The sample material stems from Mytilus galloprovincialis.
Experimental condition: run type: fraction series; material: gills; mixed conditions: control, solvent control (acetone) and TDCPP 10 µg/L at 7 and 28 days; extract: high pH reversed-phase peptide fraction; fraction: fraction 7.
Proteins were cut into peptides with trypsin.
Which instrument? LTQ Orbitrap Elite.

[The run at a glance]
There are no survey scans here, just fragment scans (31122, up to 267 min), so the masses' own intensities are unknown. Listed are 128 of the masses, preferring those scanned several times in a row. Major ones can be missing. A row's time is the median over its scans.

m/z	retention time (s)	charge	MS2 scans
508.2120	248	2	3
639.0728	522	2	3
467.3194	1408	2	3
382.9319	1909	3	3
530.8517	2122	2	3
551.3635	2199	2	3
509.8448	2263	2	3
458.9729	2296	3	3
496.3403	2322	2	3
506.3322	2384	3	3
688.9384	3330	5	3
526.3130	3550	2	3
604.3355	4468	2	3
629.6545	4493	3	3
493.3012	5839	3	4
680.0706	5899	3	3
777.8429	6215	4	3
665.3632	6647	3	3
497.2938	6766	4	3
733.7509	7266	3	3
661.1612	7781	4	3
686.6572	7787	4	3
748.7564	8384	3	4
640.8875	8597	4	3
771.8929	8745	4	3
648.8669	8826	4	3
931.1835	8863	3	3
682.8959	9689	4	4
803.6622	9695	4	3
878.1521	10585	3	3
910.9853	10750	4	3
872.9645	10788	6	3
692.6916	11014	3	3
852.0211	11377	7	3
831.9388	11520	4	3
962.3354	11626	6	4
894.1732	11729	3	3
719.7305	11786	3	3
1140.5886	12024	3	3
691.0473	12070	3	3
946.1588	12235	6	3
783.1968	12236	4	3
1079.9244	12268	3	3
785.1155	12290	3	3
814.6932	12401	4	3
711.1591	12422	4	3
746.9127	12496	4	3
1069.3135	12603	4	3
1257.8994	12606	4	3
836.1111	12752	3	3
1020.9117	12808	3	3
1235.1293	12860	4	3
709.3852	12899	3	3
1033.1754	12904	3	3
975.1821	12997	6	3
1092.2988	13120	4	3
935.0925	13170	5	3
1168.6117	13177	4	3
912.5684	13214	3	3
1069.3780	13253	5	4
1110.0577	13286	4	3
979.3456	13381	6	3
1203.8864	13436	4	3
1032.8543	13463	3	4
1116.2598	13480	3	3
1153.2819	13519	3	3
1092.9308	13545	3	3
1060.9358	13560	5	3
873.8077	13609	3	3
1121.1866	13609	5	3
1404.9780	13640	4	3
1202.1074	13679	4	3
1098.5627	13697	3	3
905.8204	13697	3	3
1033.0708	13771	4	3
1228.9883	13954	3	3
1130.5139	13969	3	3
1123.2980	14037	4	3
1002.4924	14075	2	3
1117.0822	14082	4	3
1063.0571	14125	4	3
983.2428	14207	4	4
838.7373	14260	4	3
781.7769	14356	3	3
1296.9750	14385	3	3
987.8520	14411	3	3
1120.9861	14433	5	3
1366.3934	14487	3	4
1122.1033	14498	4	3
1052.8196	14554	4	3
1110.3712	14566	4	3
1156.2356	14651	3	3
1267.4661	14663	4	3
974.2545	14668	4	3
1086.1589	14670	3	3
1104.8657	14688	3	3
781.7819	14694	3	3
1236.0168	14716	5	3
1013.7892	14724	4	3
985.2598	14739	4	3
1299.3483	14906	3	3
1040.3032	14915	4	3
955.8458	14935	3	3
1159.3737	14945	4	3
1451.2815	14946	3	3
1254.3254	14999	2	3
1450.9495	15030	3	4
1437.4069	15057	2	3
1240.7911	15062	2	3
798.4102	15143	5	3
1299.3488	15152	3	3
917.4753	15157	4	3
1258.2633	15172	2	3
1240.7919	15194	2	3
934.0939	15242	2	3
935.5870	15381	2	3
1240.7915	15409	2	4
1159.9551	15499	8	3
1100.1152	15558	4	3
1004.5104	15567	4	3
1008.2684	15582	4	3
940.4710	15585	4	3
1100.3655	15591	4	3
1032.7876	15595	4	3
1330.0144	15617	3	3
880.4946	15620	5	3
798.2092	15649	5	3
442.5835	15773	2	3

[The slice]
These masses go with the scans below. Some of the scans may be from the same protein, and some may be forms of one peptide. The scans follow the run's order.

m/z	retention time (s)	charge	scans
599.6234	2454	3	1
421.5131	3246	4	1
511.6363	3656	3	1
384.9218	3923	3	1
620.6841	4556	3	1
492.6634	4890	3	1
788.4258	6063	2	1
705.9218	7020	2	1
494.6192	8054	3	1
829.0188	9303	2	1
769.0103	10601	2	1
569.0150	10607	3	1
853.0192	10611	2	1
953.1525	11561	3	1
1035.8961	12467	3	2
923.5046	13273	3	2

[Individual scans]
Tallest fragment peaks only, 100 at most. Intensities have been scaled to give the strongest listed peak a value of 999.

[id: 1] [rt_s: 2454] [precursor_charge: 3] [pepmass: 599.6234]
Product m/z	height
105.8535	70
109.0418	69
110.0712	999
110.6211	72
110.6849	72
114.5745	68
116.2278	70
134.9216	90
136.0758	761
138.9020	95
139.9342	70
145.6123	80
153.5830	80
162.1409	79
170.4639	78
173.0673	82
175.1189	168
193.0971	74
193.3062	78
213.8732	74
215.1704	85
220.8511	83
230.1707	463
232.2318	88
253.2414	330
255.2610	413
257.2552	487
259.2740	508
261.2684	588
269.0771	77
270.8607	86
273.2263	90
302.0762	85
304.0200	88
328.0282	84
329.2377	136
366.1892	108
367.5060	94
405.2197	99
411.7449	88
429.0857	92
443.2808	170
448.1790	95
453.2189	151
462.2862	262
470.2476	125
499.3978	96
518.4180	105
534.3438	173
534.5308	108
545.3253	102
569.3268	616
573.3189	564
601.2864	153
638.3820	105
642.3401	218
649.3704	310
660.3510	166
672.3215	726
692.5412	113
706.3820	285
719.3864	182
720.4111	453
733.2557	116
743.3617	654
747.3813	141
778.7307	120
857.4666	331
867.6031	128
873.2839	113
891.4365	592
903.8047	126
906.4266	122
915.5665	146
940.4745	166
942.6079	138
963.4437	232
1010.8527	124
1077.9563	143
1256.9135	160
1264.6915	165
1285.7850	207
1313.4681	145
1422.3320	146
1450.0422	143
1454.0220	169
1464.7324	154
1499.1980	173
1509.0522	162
Best candidate: [TMT6plex]-SAGQSSSGYAAMSHAR (almost certain, 99%)
Peak annotations:
110.0712  imm(H)
136.0758  imm(Y)
175.1189  y1
230.1707  tag ion
366.1892  y3-NH3
453.2189  y4-NH3
470.2476  y4
545.3253  a4
573.3189  b4
601.2864  y5
642.3401  b5-H2O
660.3510  b5
672.3215  y6
719.3864  a6
743.3617  y7
747.3813  b6
891.4365  b8
906.4266  y8
963.4437  y9

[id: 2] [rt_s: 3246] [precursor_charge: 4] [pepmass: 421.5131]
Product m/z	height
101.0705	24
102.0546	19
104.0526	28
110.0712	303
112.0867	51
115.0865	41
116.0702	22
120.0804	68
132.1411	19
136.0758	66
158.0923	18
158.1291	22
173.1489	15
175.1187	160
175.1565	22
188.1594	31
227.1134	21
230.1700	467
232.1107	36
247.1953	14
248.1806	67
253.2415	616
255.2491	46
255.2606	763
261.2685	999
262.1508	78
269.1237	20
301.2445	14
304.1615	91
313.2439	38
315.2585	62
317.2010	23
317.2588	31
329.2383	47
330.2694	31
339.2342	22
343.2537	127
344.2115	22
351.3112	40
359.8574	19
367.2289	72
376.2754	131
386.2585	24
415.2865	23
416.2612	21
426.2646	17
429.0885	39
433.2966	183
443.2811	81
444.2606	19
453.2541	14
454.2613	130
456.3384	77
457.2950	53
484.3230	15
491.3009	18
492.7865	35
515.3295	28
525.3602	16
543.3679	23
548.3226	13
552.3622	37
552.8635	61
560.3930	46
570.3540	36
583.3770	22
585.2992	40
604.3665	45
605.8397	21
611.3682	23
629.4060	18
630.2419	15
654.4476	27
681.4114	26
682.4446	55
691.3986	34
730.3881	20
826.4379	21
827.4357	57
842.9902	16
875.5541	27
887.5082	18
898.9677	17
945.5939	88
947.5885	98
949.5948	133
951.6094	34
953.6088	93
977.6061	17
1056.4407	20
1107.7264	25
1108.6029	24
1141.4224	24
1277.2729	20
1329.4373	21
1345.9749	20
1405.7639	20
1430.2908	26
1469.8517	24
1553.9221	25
Best candidate: [TMT6plex]-ILSRPPK[TMT6plex]EER (highly likely, 90%)
Peak annotations:
102.0546  imm(E)
112.0867  imm(R-NH3)
158.0923  y1-NH3
175.1187  y1
230.1700  tag ion
304.1615  y2
315.2585  a1
343.2537  b1
444.2606  y5(2+)
456.3384  b2
492.7865  y6(2+)
525.3602  b3-H2O
543.3679  b3
605.8397  y8-NH3(2+)
682.4446  b4-NH3
887.5082  y5

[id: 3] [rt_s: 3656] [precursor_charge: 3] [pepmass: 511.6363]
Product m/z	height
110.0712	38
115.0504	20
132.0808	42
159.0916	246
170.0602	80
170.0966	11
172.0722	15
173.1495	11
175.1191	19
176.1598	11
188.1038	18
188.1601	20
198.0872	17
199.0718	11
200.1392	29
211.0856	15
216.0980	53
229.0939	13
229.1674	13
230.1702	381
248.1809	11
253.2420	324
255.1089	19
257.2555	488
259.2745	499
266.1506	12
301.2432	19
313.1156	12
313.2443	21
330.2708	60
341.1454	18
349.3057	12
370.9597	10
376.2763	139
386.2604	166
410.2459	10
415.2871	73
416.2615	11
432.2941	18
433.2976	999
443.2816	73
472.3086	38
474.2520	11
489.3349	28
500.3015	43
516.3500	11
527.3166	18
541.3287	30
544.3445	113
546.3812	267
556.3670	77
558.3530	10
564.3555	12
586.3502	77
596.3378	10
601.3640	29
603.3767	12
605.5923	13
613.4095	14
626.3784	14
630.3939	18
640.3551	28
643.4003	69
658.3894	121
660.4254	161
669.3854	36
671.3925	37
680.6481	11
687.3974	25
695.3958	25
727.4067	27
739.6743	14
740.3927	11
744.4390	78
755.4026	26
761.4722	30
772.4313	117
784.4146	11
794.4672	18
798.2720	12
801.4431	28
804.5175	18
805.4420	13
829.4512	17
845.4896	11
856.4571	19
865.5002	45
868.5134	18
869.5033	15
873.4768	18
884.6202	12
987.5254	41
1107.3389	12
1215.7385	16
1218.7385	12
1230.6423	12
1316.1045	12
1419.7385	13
Best candidate: WK[TMT6plex]GGNTNIGK[TMT6plex] (almost certain, 99%)
Peak annotations:
115.0504  internal-GG
159.0916  imm(W)
172.0722  internal-GN
188.1038  internal-NT-CO
198.0872  internal-NT-H2O
216.0980  internal-NT
229.0939  internal-GGN
230.1702  tag ion
376.2763  y1
415.2871  y2-H2O
433.2976  y2
472.3086  internal-K[TMT6plex]GG
516.3500  a2
527.3166  b2-NH3
544.3445  b2
546.3812  y3
586.3502  internal-K[TMT6plex]GGN
601.3640  b3
630.3939  a4
643.4003  y4-NH3
658.3894  b4
660.4254  y4
744.4390  y5-NH3
755.4026  b5-NH3
761.4722  y5
772.4313  b5
845.4896  a6
856.4571  b6-NH3
873.4768  b6
987.5254  b7

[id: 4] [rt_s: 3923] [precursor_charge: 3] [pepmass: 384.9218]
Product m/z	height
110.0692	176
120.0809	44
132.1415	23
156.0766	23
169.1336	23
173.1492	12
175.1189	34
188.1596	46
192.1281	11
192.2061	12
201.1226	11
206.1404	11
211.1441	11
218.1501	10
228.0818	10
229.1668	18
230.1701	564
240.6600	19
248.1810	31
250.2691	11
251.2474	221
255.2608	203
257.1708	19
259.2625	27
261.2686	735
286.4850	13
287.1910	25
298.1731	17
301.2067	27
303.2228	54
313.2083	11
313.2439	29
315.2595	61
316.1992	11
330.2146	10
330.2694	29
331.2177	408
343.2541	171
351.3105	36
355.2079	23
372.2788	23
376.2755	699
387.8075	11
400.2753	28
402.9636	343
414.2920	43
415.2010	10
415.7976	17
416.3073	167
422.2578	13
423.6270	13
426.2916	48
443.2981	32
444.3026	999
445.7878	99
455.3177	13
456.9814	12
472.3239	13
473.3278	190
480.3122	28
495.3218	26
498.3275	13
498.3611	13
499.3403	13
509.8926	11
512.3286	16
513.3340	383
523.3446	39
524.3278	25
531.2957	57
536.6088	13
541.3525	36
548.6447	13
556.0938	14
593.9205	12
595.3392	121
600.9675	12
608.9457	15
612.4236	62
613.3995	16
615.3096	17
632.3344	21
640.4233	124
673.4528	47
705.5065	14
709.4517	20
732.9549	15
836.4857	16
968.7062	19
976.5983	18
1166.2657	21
Best candidate: unidentified

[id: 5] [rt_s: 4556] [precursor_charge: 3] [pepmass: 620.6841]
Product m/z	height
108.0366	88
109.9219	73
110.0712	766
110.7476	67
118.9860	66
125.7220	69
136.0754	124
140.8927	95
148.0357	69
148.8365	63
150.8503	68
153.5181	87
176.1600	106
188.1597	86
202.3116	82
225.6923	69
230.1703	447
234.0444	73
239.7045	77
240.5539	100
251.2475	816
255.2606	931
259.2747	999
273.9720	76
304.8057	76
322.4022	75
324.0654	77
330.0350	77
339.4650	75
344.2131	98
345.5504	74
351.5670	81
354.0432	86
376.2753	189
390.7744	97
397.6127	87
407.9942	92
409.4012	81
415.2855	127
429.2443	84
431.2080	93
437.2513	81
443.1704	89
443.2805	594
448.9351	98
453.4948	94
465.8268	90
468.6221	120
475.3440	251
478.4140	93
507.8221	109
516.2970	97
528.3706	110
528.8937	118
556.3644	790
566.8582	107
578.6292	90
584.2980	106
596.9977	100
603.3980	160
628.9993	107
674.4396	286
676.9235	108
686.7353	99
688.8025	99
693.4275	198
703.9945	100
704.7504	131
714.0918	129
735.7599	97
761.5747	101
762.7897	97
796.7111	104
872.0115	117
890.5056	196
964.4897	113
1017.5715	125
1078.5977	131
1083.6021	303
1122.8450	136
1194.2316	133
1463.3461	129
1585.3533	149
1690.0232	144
Best candidate: [TMT6plex]-NVIHNYSEAQVK[TMT6plex] (almost certain, 99%)
Peak annotations:
110.0712  imm(H)
136.0754  imm(Y)
230.1703  tag ion
344.2131  b1
376.2753  y1
415.2855  a2
437.2513  y6-NH3(2+)
443.2805  b2
475.3440  y2
528.3706  a3
556.3644  b3
603.3980  y3
674.4396  y4
693.4275  b4
890.5056  y6

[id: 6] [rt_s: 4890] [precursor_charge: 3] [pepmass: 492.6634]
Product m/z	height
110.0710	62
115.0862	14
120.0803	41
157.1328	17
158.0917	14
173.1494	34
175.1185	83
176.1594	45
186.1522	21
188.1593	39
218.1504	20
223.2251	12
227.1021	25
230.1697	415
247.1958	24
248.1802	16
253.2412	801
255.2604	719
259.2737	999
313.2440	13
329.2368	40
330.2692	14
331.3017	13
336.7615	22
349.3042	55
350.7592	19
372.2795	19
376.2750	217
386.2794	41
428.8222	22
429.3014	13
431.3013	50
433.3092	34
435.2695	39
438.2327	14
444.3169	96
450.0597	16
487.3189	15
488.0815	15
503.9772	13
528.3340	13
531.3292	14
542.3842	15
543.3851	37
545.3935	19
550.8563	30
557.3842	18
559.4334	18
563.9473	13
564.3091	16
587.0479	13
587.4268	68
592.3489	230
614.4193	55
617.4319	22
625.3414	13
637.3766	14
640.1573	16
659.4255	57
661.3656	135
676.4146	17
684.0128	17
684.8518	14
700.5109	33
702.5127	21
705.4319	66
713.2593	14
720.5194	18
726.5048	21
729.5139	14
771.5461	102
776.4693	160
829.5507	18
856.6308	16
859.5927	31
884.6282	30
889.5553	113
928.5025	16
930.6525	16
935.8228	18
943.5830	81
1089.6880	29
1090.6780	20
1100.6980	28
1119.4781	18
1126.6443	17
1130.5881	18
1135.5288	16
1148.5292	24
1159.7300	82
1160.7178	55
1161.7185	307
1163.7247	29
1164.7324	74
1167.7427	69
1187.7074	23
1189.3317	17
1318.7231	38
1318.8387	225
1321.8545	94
Best candidate: [TMT6plex]-K[TMT6plex]IAITDK[TMT6plex] (highly likely, 90%)
Peak annotations:
230.1697  tag ion
350.7592  b2(2+)
376.2750  y1
386.2794  b3(2+)
550.8563  b6(2+)
559.4334  a1
587.4268  b1
592.3489  y3
700.5109  b2
705.4319  y4
771.5461  b3
776.4693  y5
856.6308  a4
884.6282  b4
889.5553  y6
1100.6980  b6
Likely co-fragmented peptide: [TMT6plex]-VTTQRPELFR (3+, m/z 492.62): y1 175.1185, y3 435.2695, b3 531.3292, y4 564.3091, y5 661.3656

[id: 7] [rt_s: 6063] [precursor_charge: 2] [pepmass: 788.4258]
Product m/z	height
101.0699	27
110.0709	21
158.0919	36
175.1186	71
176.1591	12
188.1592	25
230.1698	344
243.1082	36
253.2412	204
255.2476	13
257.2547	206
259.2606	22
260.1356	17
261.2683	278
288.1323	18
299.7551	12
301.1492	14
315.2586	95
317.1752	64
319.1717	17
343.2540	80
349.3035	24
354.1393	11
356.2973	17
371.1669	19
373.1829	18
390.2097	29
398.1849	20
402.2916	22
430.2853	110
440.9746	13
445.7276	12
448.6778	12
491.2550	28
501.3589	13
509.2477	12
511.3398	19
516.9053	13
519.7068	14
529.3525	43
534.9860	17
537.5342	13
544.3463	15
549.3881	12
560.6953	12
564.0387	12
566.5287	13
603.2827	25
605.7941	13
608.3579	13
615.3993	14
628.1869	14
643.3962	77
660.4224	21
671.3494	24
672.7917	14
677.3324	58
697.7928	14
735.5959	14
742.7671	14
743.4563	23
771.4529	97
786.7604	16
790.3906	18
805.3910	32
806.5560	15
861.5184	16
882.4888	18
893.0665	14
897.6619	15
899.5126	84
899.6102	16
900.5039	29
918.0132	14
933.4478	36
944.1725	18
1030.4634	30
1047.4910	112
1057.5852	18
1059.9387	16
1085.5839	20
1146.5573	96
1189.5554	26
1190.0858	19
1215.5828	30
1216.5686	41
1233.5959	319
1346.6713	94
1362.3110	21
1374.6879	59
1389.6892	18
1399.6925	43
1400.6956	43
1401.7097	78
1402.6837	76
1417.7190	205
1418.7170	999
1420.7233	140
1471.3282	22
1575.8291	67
Best candidate: [TMT6plex]-ISVNQQWTAGSR (almost certain, 99%)
Peak annotations:
101.0699  imm(Q)
158.0919  y1-NH3
175.1186  y1
230.1698  tag ion
301.1492  internal-SVN
315.2586  a1
319.1717  y3
343.2540  b1
371.1669  internal-NQQ
373.1829  y4-NH3
390.2097  y4
402.2916  a2
430.2853  b2
491.2550  y5
501.3589  a3
511.3398  b3-H2O
529.3525  b3
615.3993  a4
643.3962  b4
677.3324  y6
743.4563  a5
771.4529  b5
805.3910  y7
882.4888  b6-NH3
899.5126  b6
933.4478  y8
1030.4634  y9-NH3
1047.4910  y9
1085.5839  b7
1146.5573  y10
1215.5828  y11-H2O
1216.5686  y11-NH3
1233.5959  y11
1401.7097  b11
1575.8291  p

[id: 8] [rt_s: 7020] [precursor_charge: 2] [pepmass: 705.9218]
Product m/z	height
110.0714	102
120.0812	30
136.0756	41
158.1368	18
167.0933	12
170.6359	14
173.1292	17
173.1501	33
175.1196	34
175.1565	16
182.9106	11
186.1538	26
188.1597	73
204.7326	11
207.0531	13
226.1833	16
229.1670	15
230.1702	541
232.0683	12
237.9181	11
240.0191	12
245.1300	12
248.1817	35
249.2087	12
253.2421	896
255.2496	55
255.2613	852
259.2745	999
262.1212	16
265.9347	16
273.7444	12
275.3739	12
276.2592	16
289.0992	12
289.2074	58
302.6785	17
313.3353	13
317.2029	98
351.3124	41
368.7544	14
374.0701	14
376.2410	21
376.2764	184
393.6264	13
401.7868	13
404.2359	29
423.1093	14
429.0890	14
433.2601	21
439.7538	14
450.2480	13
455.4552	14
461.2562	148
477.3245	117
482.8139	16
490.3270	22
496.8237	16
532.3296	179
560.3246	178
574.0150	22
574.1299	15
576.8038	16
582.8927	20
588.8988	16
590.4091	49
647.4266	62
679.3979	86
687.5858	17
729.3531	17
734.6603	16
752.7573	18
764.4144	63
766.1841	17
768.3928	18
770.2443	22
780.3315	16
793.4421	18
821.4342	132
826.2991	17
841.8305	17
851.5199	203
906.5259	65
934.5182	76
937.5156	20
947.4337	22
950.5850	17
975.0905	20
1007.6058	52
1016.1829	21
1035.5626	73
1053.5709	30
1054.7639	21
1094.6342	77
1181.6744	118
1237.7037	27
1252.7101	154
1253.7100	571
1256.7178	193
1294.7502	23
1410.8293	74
Best candidate: [TMT6plex]-SSGVFGGLTK[TMT6plex] (almost certain, 99%)
Peak annotations:
120.0812  imm(F)
230.1702  tag ion
262.1212  internal-FGG
289.2074  a1
317.2029  b1
376.2410  a2
376.2764  y1
404.2359  b2
433.2601  a3
461.2562  b3
477.3245  y2
532.3296  a4
560.3246  b4
590.4091  y3
647.4266  y4
764.4144  b6
793.4421  a7
821.4342  b7
851.5199  y6
906.5259  a8
934.5182  b8
950.5850  y7
1007.6058  y8
1035.5626  b9
1094.6342  y9
1410.8293  p

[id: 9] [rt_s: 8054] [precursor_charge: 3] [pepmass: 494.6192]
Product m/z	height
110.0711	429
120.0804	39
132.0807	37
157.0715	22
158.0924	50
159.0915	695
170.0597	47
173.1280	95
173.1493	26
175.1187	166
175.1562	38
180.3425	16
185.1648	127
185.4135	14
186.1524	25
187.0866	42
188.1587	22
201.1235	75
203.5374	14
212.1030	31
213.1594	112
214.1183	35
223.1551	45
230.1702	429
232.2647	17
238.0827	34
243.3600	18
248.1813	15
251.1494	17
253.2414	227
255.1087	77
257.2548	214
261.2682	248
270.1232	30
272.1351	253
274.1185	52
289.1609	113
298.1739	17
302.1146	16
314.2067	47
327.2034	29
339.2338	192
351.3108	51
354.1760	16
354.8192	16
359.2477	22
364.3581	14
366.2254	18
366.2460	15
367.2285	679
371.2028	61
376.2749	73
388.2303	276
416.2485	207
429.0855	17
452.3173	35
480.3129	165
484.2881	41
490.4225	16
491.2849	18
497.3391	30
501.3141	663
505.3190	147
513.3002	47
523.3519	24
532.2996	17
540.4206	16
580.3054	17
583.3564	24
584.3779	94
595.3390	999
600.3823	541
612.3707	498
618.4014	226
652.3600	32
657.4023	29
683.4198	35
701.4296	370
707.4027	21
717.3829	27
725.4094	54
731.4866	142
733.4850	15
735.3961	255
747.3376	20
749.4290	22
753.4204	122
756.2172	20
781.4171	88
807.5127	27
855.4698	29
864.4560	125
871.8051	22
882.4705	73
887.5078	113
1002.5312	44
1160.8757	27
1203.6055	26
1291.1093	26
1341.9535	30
Best candidate: [TMT6plex]-HIDWTVLVNR (almost certain, 99%)
Peak annotations:
110.0711  imm(H)
158.0924  y1-NH3
159.0915  imm(W)
173.1280  internal-TV-CO
175.1187  y1
185.1648  internal-VL-CO
201.1235  internal-TV
213.1594  internal-VL
214.1183  internal-VN
230.1702  tag ion
272.1351  y2-NH3
274.1185  internal-DW-CO
289.1609  y2
298.1739  b3(2+)
302.1146  internal-DW
314.2067  internal-TVL
327.2034  internal-LVN
339.2338  a1
367.2285  b1
371.2028  y3-NH3
388.2303  y3
452.3173  a2
480.3129  b2
484.2881  y4-NH3
501.3141  y4
583.3564  y5-NH3
595.3390  b3
600.3823  y5
683.4198  y6-H2O
701.4296  y6
753.4204  a4
781.4171  b4
864.4560  b5-H2O
882.4705  b5
887.5078  y7
1002.5312  y8
Likely co-fragmented peptide: [TMT6plex]-WPVHLLEK[TMT6plex] (3+, m/z 493.97): y1 376.2749, y2 505.3190, b2 513.3002, b3 612.3707, y3 618.4014, y4 731.4866, b4 749.4290

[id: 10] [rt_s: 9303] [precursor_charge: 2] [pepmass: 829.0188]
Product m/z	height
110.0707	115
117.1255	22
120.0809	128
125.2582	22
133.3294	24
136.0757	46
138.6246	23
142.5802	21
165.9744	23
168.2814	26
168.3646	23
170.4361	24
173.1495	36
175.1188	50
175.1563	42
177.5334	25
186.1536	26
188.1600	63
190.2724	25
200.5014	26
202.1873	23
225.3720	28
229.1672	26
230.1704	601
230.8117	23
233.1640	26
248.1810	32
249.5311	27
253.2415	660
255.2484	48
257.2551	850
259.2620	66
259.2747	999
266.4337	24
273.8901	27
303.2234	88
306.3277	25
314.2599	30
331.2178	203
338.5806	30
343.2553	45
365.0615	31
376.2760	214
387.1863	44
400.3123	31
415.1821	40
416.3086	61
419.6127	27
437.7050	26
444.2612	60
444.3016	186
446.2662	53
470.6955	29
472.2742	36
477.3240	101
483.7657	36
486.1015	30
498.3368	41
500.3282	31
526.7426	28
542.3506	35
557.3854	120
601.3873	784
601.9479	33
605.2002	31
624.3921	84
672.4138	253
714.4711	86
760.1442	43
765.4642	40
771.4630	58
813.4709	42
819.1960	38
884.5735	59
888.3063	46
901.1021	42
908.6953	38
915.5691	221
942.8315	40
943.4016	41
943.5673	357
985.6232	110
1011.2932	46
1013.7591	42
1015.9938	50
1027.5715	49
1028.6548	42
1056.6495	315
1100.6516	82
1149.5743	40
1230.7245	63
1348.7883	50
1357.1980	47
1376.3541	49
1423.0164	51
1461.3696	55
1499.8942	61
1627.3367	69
Best candidate: [TMT6plex]-TLIDTGLLPQK[TMT6plex] (almost certain, 99%)
Peak annotations:
230.1704  tag ion
303.2234  a1
331.2178  b1
376.2760  y1
387.1863  internal-IDTG
416.3086  a2
444.3016  b2
557.3854  b3
601.3873  y3
672.4138  b4
714.4711  y4
884.5735  y6
915.5691  a7
943.5673  b7
985.6232  y7
1028.6548  a8
1056.6495  b8
1100.6516  y8

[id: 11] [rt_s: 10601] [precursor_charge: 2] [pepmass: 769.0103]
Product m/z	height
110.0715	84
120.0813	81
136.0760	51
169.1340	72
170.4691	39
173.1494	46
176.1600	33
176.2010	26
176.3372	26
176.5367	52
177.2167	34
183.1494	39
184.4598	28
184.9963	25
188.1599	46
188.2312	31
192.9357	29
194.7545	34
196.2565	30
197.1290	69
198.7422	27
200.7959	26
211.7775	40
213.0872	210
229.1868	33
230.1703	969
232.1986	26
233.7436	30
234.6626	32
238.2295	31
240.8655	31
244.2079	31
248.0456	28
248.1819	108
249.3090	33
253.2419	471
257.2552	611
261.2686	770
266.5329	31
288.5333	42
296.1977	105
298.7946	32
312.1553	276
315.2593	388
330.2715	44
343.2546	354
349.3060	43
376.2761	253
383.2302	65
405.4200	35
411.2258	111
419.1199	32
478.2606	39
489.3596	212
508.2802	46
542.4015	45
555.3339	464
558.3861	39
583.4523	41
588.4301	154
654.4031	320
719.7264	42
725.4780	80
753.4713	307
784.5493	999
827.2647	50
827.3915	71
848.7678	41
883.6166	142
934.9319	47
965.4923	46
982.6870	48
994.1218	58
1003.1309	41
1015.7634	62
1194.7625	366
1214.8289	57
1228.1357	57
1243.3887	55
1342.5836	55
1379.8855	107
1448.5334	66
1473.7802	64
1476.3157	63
Best candidate: [TMT6plex]-LPDVVPVVLK[TMT6plex] (almost certain, 99%)
Peak annotations:
230.1703  tag ion
296.1977  internal-VVP
312.1553  internal-PDV
315.2593  a1
343.2546  b1
376.2761  y1
411.2258  internal-PDVV
489.3596  y2
508.2802  internal-PDVVP
555.3339  b3
588.4301  y3
654.4031  b4
725.4780  a5
753.4713  b5
784.5493  y5
883.6166  y6
982.6870  y7
1194.7625  y9

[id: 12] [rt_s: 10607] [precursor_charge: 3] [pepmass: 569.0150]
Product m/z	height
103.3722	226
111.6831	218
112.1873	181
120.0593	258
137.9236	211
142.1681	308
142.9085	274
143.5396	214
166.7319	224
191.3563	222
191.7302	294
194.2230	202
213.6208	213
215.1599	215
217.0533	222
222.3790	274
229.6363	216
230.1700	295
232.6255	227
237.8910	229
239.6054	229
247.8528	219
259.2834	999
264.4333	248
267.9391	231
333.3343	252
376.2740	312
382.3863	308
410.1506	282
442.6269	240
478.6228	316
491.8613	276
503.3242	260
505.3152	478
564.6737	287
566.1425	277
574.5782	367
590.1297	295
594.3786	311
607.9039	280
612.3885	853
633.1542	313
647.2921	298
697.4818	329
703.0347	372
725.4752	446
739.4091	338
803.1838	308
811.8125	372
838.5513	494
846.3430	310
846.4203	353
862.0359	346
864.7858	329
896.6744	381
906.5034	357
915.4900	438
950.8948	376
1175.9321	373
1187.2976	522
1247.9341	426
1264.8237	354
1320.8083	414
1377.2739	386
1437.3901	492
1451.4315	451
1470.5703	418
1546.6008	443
Best candidate: [TMT6plex]-VPVSLIQSFEK[TMT6plex] (highly likely, 90%)
Peak annotations:
230.1700  tag ion
376.2740  y1
505.3152  y2
594.3786  b4-H2O
612.3885  b4
697.4818  a5
725.4752  b5
739.4091  y4
838.5513  b6

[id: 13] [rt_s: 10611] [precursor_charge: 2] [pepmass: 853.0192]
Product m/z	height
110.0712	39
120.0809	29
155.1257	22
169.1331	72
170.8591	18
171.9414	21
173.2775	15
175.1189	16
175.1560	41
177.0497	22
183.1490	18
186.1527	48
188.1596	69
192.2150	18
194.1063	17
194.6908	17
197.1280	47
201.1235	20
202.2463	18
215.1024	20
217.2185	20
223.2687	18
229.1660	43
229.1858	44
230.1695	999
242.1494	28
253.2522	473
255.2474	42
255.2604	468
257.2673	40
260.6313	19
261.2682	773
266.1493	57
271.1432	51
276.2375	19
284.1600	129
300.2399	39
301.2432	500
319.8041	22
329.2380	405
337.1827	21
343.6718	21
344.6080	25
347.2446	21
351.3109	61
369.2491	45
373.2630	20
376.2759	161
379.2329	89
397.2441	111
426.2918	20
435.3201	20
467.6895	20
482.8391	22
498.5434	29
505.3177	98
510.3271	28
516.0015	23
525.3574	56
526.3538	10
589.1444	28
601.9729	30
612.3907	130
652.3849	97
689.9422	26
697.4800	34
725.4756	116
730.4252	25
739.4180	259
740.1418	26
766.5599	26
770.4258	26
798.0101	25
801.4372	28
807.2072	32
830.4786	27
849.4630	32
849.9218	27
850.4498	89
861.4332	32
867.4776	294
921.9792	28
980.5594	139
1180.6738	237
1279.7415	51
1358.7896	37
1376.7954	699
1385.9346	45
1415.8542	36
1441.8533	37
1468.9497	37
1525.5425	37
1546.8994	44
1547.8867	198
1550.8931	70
The same neutral mass as scan 12, in a different charge state and at about the same time. Shared peaks include that scan's b4, b5, y1, y2 and y4.
Best candidate: [TMT6plex]-VPVSLIQSFEK[TMT6plex] (almost certain, 99%)
Peak annotations:
120.0809  imm(F)
230.1695  tag ion
266.1493  internal-PVS-H2O
284.1600  internal-PVS
301.2432  a1
329.2380  b1
376.2759  y1
397.2441  internal-PVSL
426.2918  b2
505.3177  y2
510.3271  internal-PVSLI
525.3574  b3
612.3907  b4
652.3849  y3
697.4800  a5
725.4756  b5
739.4180  y4
849.4630  y5-H2O
850.4498  y5-NH3
867.4776  y5
980.5594  y6
1180.6738  y8
1279.7415  y9
1358.7896  y10-H2O
1376.7954  y10

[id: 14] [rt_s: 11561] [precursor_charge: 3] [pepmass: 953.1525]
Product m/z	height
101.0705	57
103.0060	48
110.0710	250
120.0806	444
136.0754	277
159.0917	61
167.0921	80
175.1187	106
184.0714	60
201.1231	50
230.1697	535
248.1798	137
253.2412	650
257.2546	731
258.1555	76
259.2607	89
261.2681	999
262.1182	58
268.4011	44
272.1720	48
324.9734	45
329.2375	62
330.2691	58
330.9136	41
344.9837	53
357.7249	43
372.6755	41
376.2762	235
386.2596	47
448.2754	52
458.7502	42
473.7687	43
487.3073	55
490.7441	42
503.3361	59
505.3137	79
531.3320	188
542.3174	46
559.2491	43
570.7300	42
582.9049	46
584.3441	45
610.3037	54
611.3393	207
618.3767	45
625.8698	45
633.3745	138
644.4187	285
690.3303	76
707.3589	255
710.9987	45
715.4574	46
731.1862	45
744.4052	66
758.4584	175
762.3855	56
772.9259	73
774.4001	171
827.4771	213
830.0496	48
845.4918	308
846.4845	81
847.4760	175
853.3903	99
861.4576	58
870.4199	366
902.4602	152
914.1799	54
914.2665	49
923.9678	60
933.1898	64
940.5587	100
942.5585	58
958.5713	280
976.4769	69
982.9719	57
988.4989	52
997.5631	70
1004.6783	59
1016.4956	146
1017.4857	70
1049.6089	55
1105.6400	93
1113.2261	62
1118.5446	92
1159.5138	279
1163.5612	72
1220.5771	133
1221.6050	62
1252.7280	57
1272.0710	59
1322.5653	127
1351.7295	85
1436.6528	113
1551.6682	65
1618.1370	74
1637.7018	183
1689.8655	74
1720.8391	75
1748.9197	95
Best candidate: [TMT6plex]-AFYYQNFGITDFNTVDVQEK[TMT6plex] (almost certain, 99%)
Peak annotations:
101.0705  imm(Q)
120.0806  imm(F)
136.0754  imm(Y)
230.1697  tag ion
357.7249  y4-H2O(2+)
376.2762  y1
448.2754  b2
473.7687  y6(2+)
487.3073  y2-H2O
505.3137  y2
611.3393  b3
633.3745  y3
774.4001  b4
847.4760  y5
902.4602  b5
988.4989  a6
1016.4956  b6
1163.5612  b7
1220.5771  b8

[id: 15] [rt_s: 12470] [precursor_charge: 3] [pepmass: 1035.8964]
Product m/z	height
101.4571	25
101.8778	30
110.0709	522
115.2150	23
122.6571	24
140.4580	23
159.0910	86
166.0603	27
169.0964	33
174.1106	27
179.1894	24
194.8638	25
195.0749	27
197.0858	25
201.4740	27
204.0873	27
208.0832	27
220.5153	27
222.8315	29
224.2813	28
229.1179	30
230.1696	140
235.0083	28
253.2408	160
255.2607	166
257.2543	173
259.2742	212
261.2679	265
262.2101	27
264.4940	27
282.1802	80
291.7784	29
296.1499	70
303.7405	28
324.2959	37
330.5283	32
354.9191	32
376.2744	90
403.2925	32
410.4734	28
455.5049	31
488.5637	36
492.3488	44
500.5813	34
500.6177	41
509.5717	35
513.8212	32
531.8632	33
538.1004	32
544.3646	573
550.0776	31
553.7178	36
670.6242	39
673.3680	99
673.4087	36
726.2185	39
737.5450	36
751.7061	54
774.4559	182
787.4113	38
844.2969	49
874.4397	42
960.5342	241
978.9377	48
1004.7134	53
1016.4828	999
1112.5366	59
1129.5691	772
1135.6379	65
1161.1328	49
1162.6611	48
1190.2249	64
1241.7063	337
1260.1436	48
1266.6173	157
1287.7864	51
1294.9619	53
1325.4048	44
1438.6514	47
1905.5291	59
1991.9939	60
Best candidate: [TMT6plex]-GTGLDNNDIHWVLTVPAIWTEPAK[TMT6plex] (highly likely, 90%)
Peak annotations:
110.0709  imm(H)
159.0910  imm(W)
169.0964  internal-PA
229.1179  internal-LD
230.1696  tag ion
282.1802  internal-PAI
376.2744  y1
544.3646  y3
673.3680  b5
673.4087  y4
774.4559  y5
787.4113  b6
874.4397  b14-H2O(2+)
960.5342  y6
1016.4828  b8
1112.5366  b9-NH3
1129.5691  b9
1241.7063  y9
1266.6173  b10

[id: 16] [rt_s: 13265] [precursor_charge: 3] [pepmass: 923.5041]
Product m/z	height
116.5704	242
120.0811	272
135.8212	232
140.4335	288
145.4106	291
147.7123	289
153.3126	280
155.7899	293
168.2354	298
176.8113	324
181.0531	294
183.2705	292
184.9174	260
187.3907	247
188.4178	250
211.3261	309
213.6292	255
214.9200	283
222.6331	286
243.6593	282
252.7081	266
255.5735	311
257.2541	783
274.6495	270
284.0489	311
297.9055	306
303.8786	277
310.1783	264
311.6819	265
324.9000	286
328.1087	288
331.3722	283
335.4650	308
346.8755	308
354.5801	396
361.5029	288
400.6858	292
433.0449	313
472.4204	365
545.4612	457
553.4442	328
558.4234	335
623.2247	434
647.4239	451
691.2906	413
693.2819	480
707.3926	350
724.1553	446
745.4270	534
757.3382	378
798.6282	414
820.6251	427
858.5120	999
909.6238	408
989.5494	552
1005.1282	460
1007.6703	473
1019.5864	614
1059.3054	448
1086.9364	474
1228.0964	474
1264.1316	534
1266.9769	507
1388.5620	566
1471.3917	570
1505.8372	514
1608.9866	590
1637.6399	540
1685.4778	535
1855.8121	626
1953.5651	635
Best candidate: [TMT6plex]-DVSTILMVGGFSESPIMQSAIK[TMT6plex] (about even, 60%); or anything else (about even, 40%)
Peak annotations:
120.0811  imm(F)
647.4239  y4
745.4270  b5
858.5120  b6
989.5494  b7

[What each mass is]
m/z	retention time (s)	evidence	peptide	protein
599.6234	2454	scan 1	[TMT6plex]-SAGQSSSGYAAMSHAR	Receptor-interacting serine/threonine-protein kinase 1 (A0A8B6D6Q9)
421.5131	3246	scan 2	[TMT6plex]-ILSRPPK[TMT6plex]EER	Receptor-interacting serine/threonine-protein kinase 1 (A0A8B6D6Q9)
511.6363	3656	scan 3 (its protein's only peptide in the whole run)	WK[TMT6plex]GGNTNIGK[TMT6plex]	Shell nacre collagen-like protein 1 (A0A0K0PUP6) (rests on one peptide)
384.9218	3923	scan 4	not assigned	-
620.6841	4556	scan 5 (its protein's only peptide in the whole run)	[TMT6plex]-NVIHNYSEAQVK[TMT6plex]	Epsin (A0A8B6GBS8) (rests on one peptide)
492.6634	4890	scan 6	[TMT6plex]-K[TMT6plex]IAITDK[TMT6plex]	EF-hand domain-containing protein 1 (A0A8B6DR40)
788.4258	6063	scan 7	[TMT6plex]-ISVNQQWTAGSR	Uncharacterized protein (A0A8B6D982)
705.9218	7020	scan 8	[TMT6plex]-SSGVFGGLTK[TMT6plex]	Receptor-interacting serine/threonine-protein kinase 1 (A0A8B6D6Q9)
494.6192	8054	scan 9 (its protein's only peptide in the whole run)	[TMT6plex]-HIDWTVLVNR	non-specific serine/threonine protein kinase (A0A8B6EF34) (rests on one peptide)
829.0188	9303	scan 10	[TMT6plex]-TLIDTGLLPQK[TMT6plex]	Receptor-interacting serine/threonine-protein kinase 1 (A0A8B6D6Q9)
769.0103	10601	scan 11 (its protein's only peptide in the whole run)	[TMT6plex]-LPDVVPVVLK[TMT6plex]	Tubulin-specific chaperone D (A0A8B6GFI1) (rests on one peptide)
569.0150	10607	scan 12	[TMT6plex]-VPVSLIQSFEK[TMT6plex]	Uncharacterized protein (A0A8B6D982)
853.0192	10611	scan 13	[TMT6plex]-VPVSLIQSFEK[TMT6plex]	Uncharacterized protein (A0A8B6D982)
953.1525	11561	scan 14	[TMT6plex]-AFYYQNFGITDFNTVDVQEK[TMT6plex]	EF-hand domain-containing protein 1 (A0A8B6DR40)
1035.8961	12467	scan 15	[TMT6plex]-GTGLDNNDIHWVLTVPAIWTEPAK[TMT6plex]	Uncharacterized protein (A0A8B6D982)
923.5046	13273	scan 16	[TMT6plex]-DVSTILMVGGFSESPIMQSAIK[TMT6plex] (uncertain)	Uncharacterized protein (A0A8B6D982), if the peptide is right

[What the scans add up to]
- Scans 1, 2, 8 and 10: 4 peptides of Receptor-interacting serine/threonine-protein kinase 1 (MGAL_10B040088, A0A8B6D6Q9). These scans cover residues 46-56, 724-733, 745-760 and 905-914 of its 1051 residues.
- Scans 6 and 14: 2 peptides of EF-hand domain-containing protein 1 (MGAL_10B034900, A0A8B6DR40). These scans cover residues 1505-1524 and 1722-1728 of its 1794 residues.
- Scans 7, 12, 13 and 15: 3 peptides of Uncharacterized protein (MGAL_10B071818, A0A8B6D982). These scans cover residues 37-48, 145-168 and 318-328 of its 580 residues. Scan 16 may belong here too.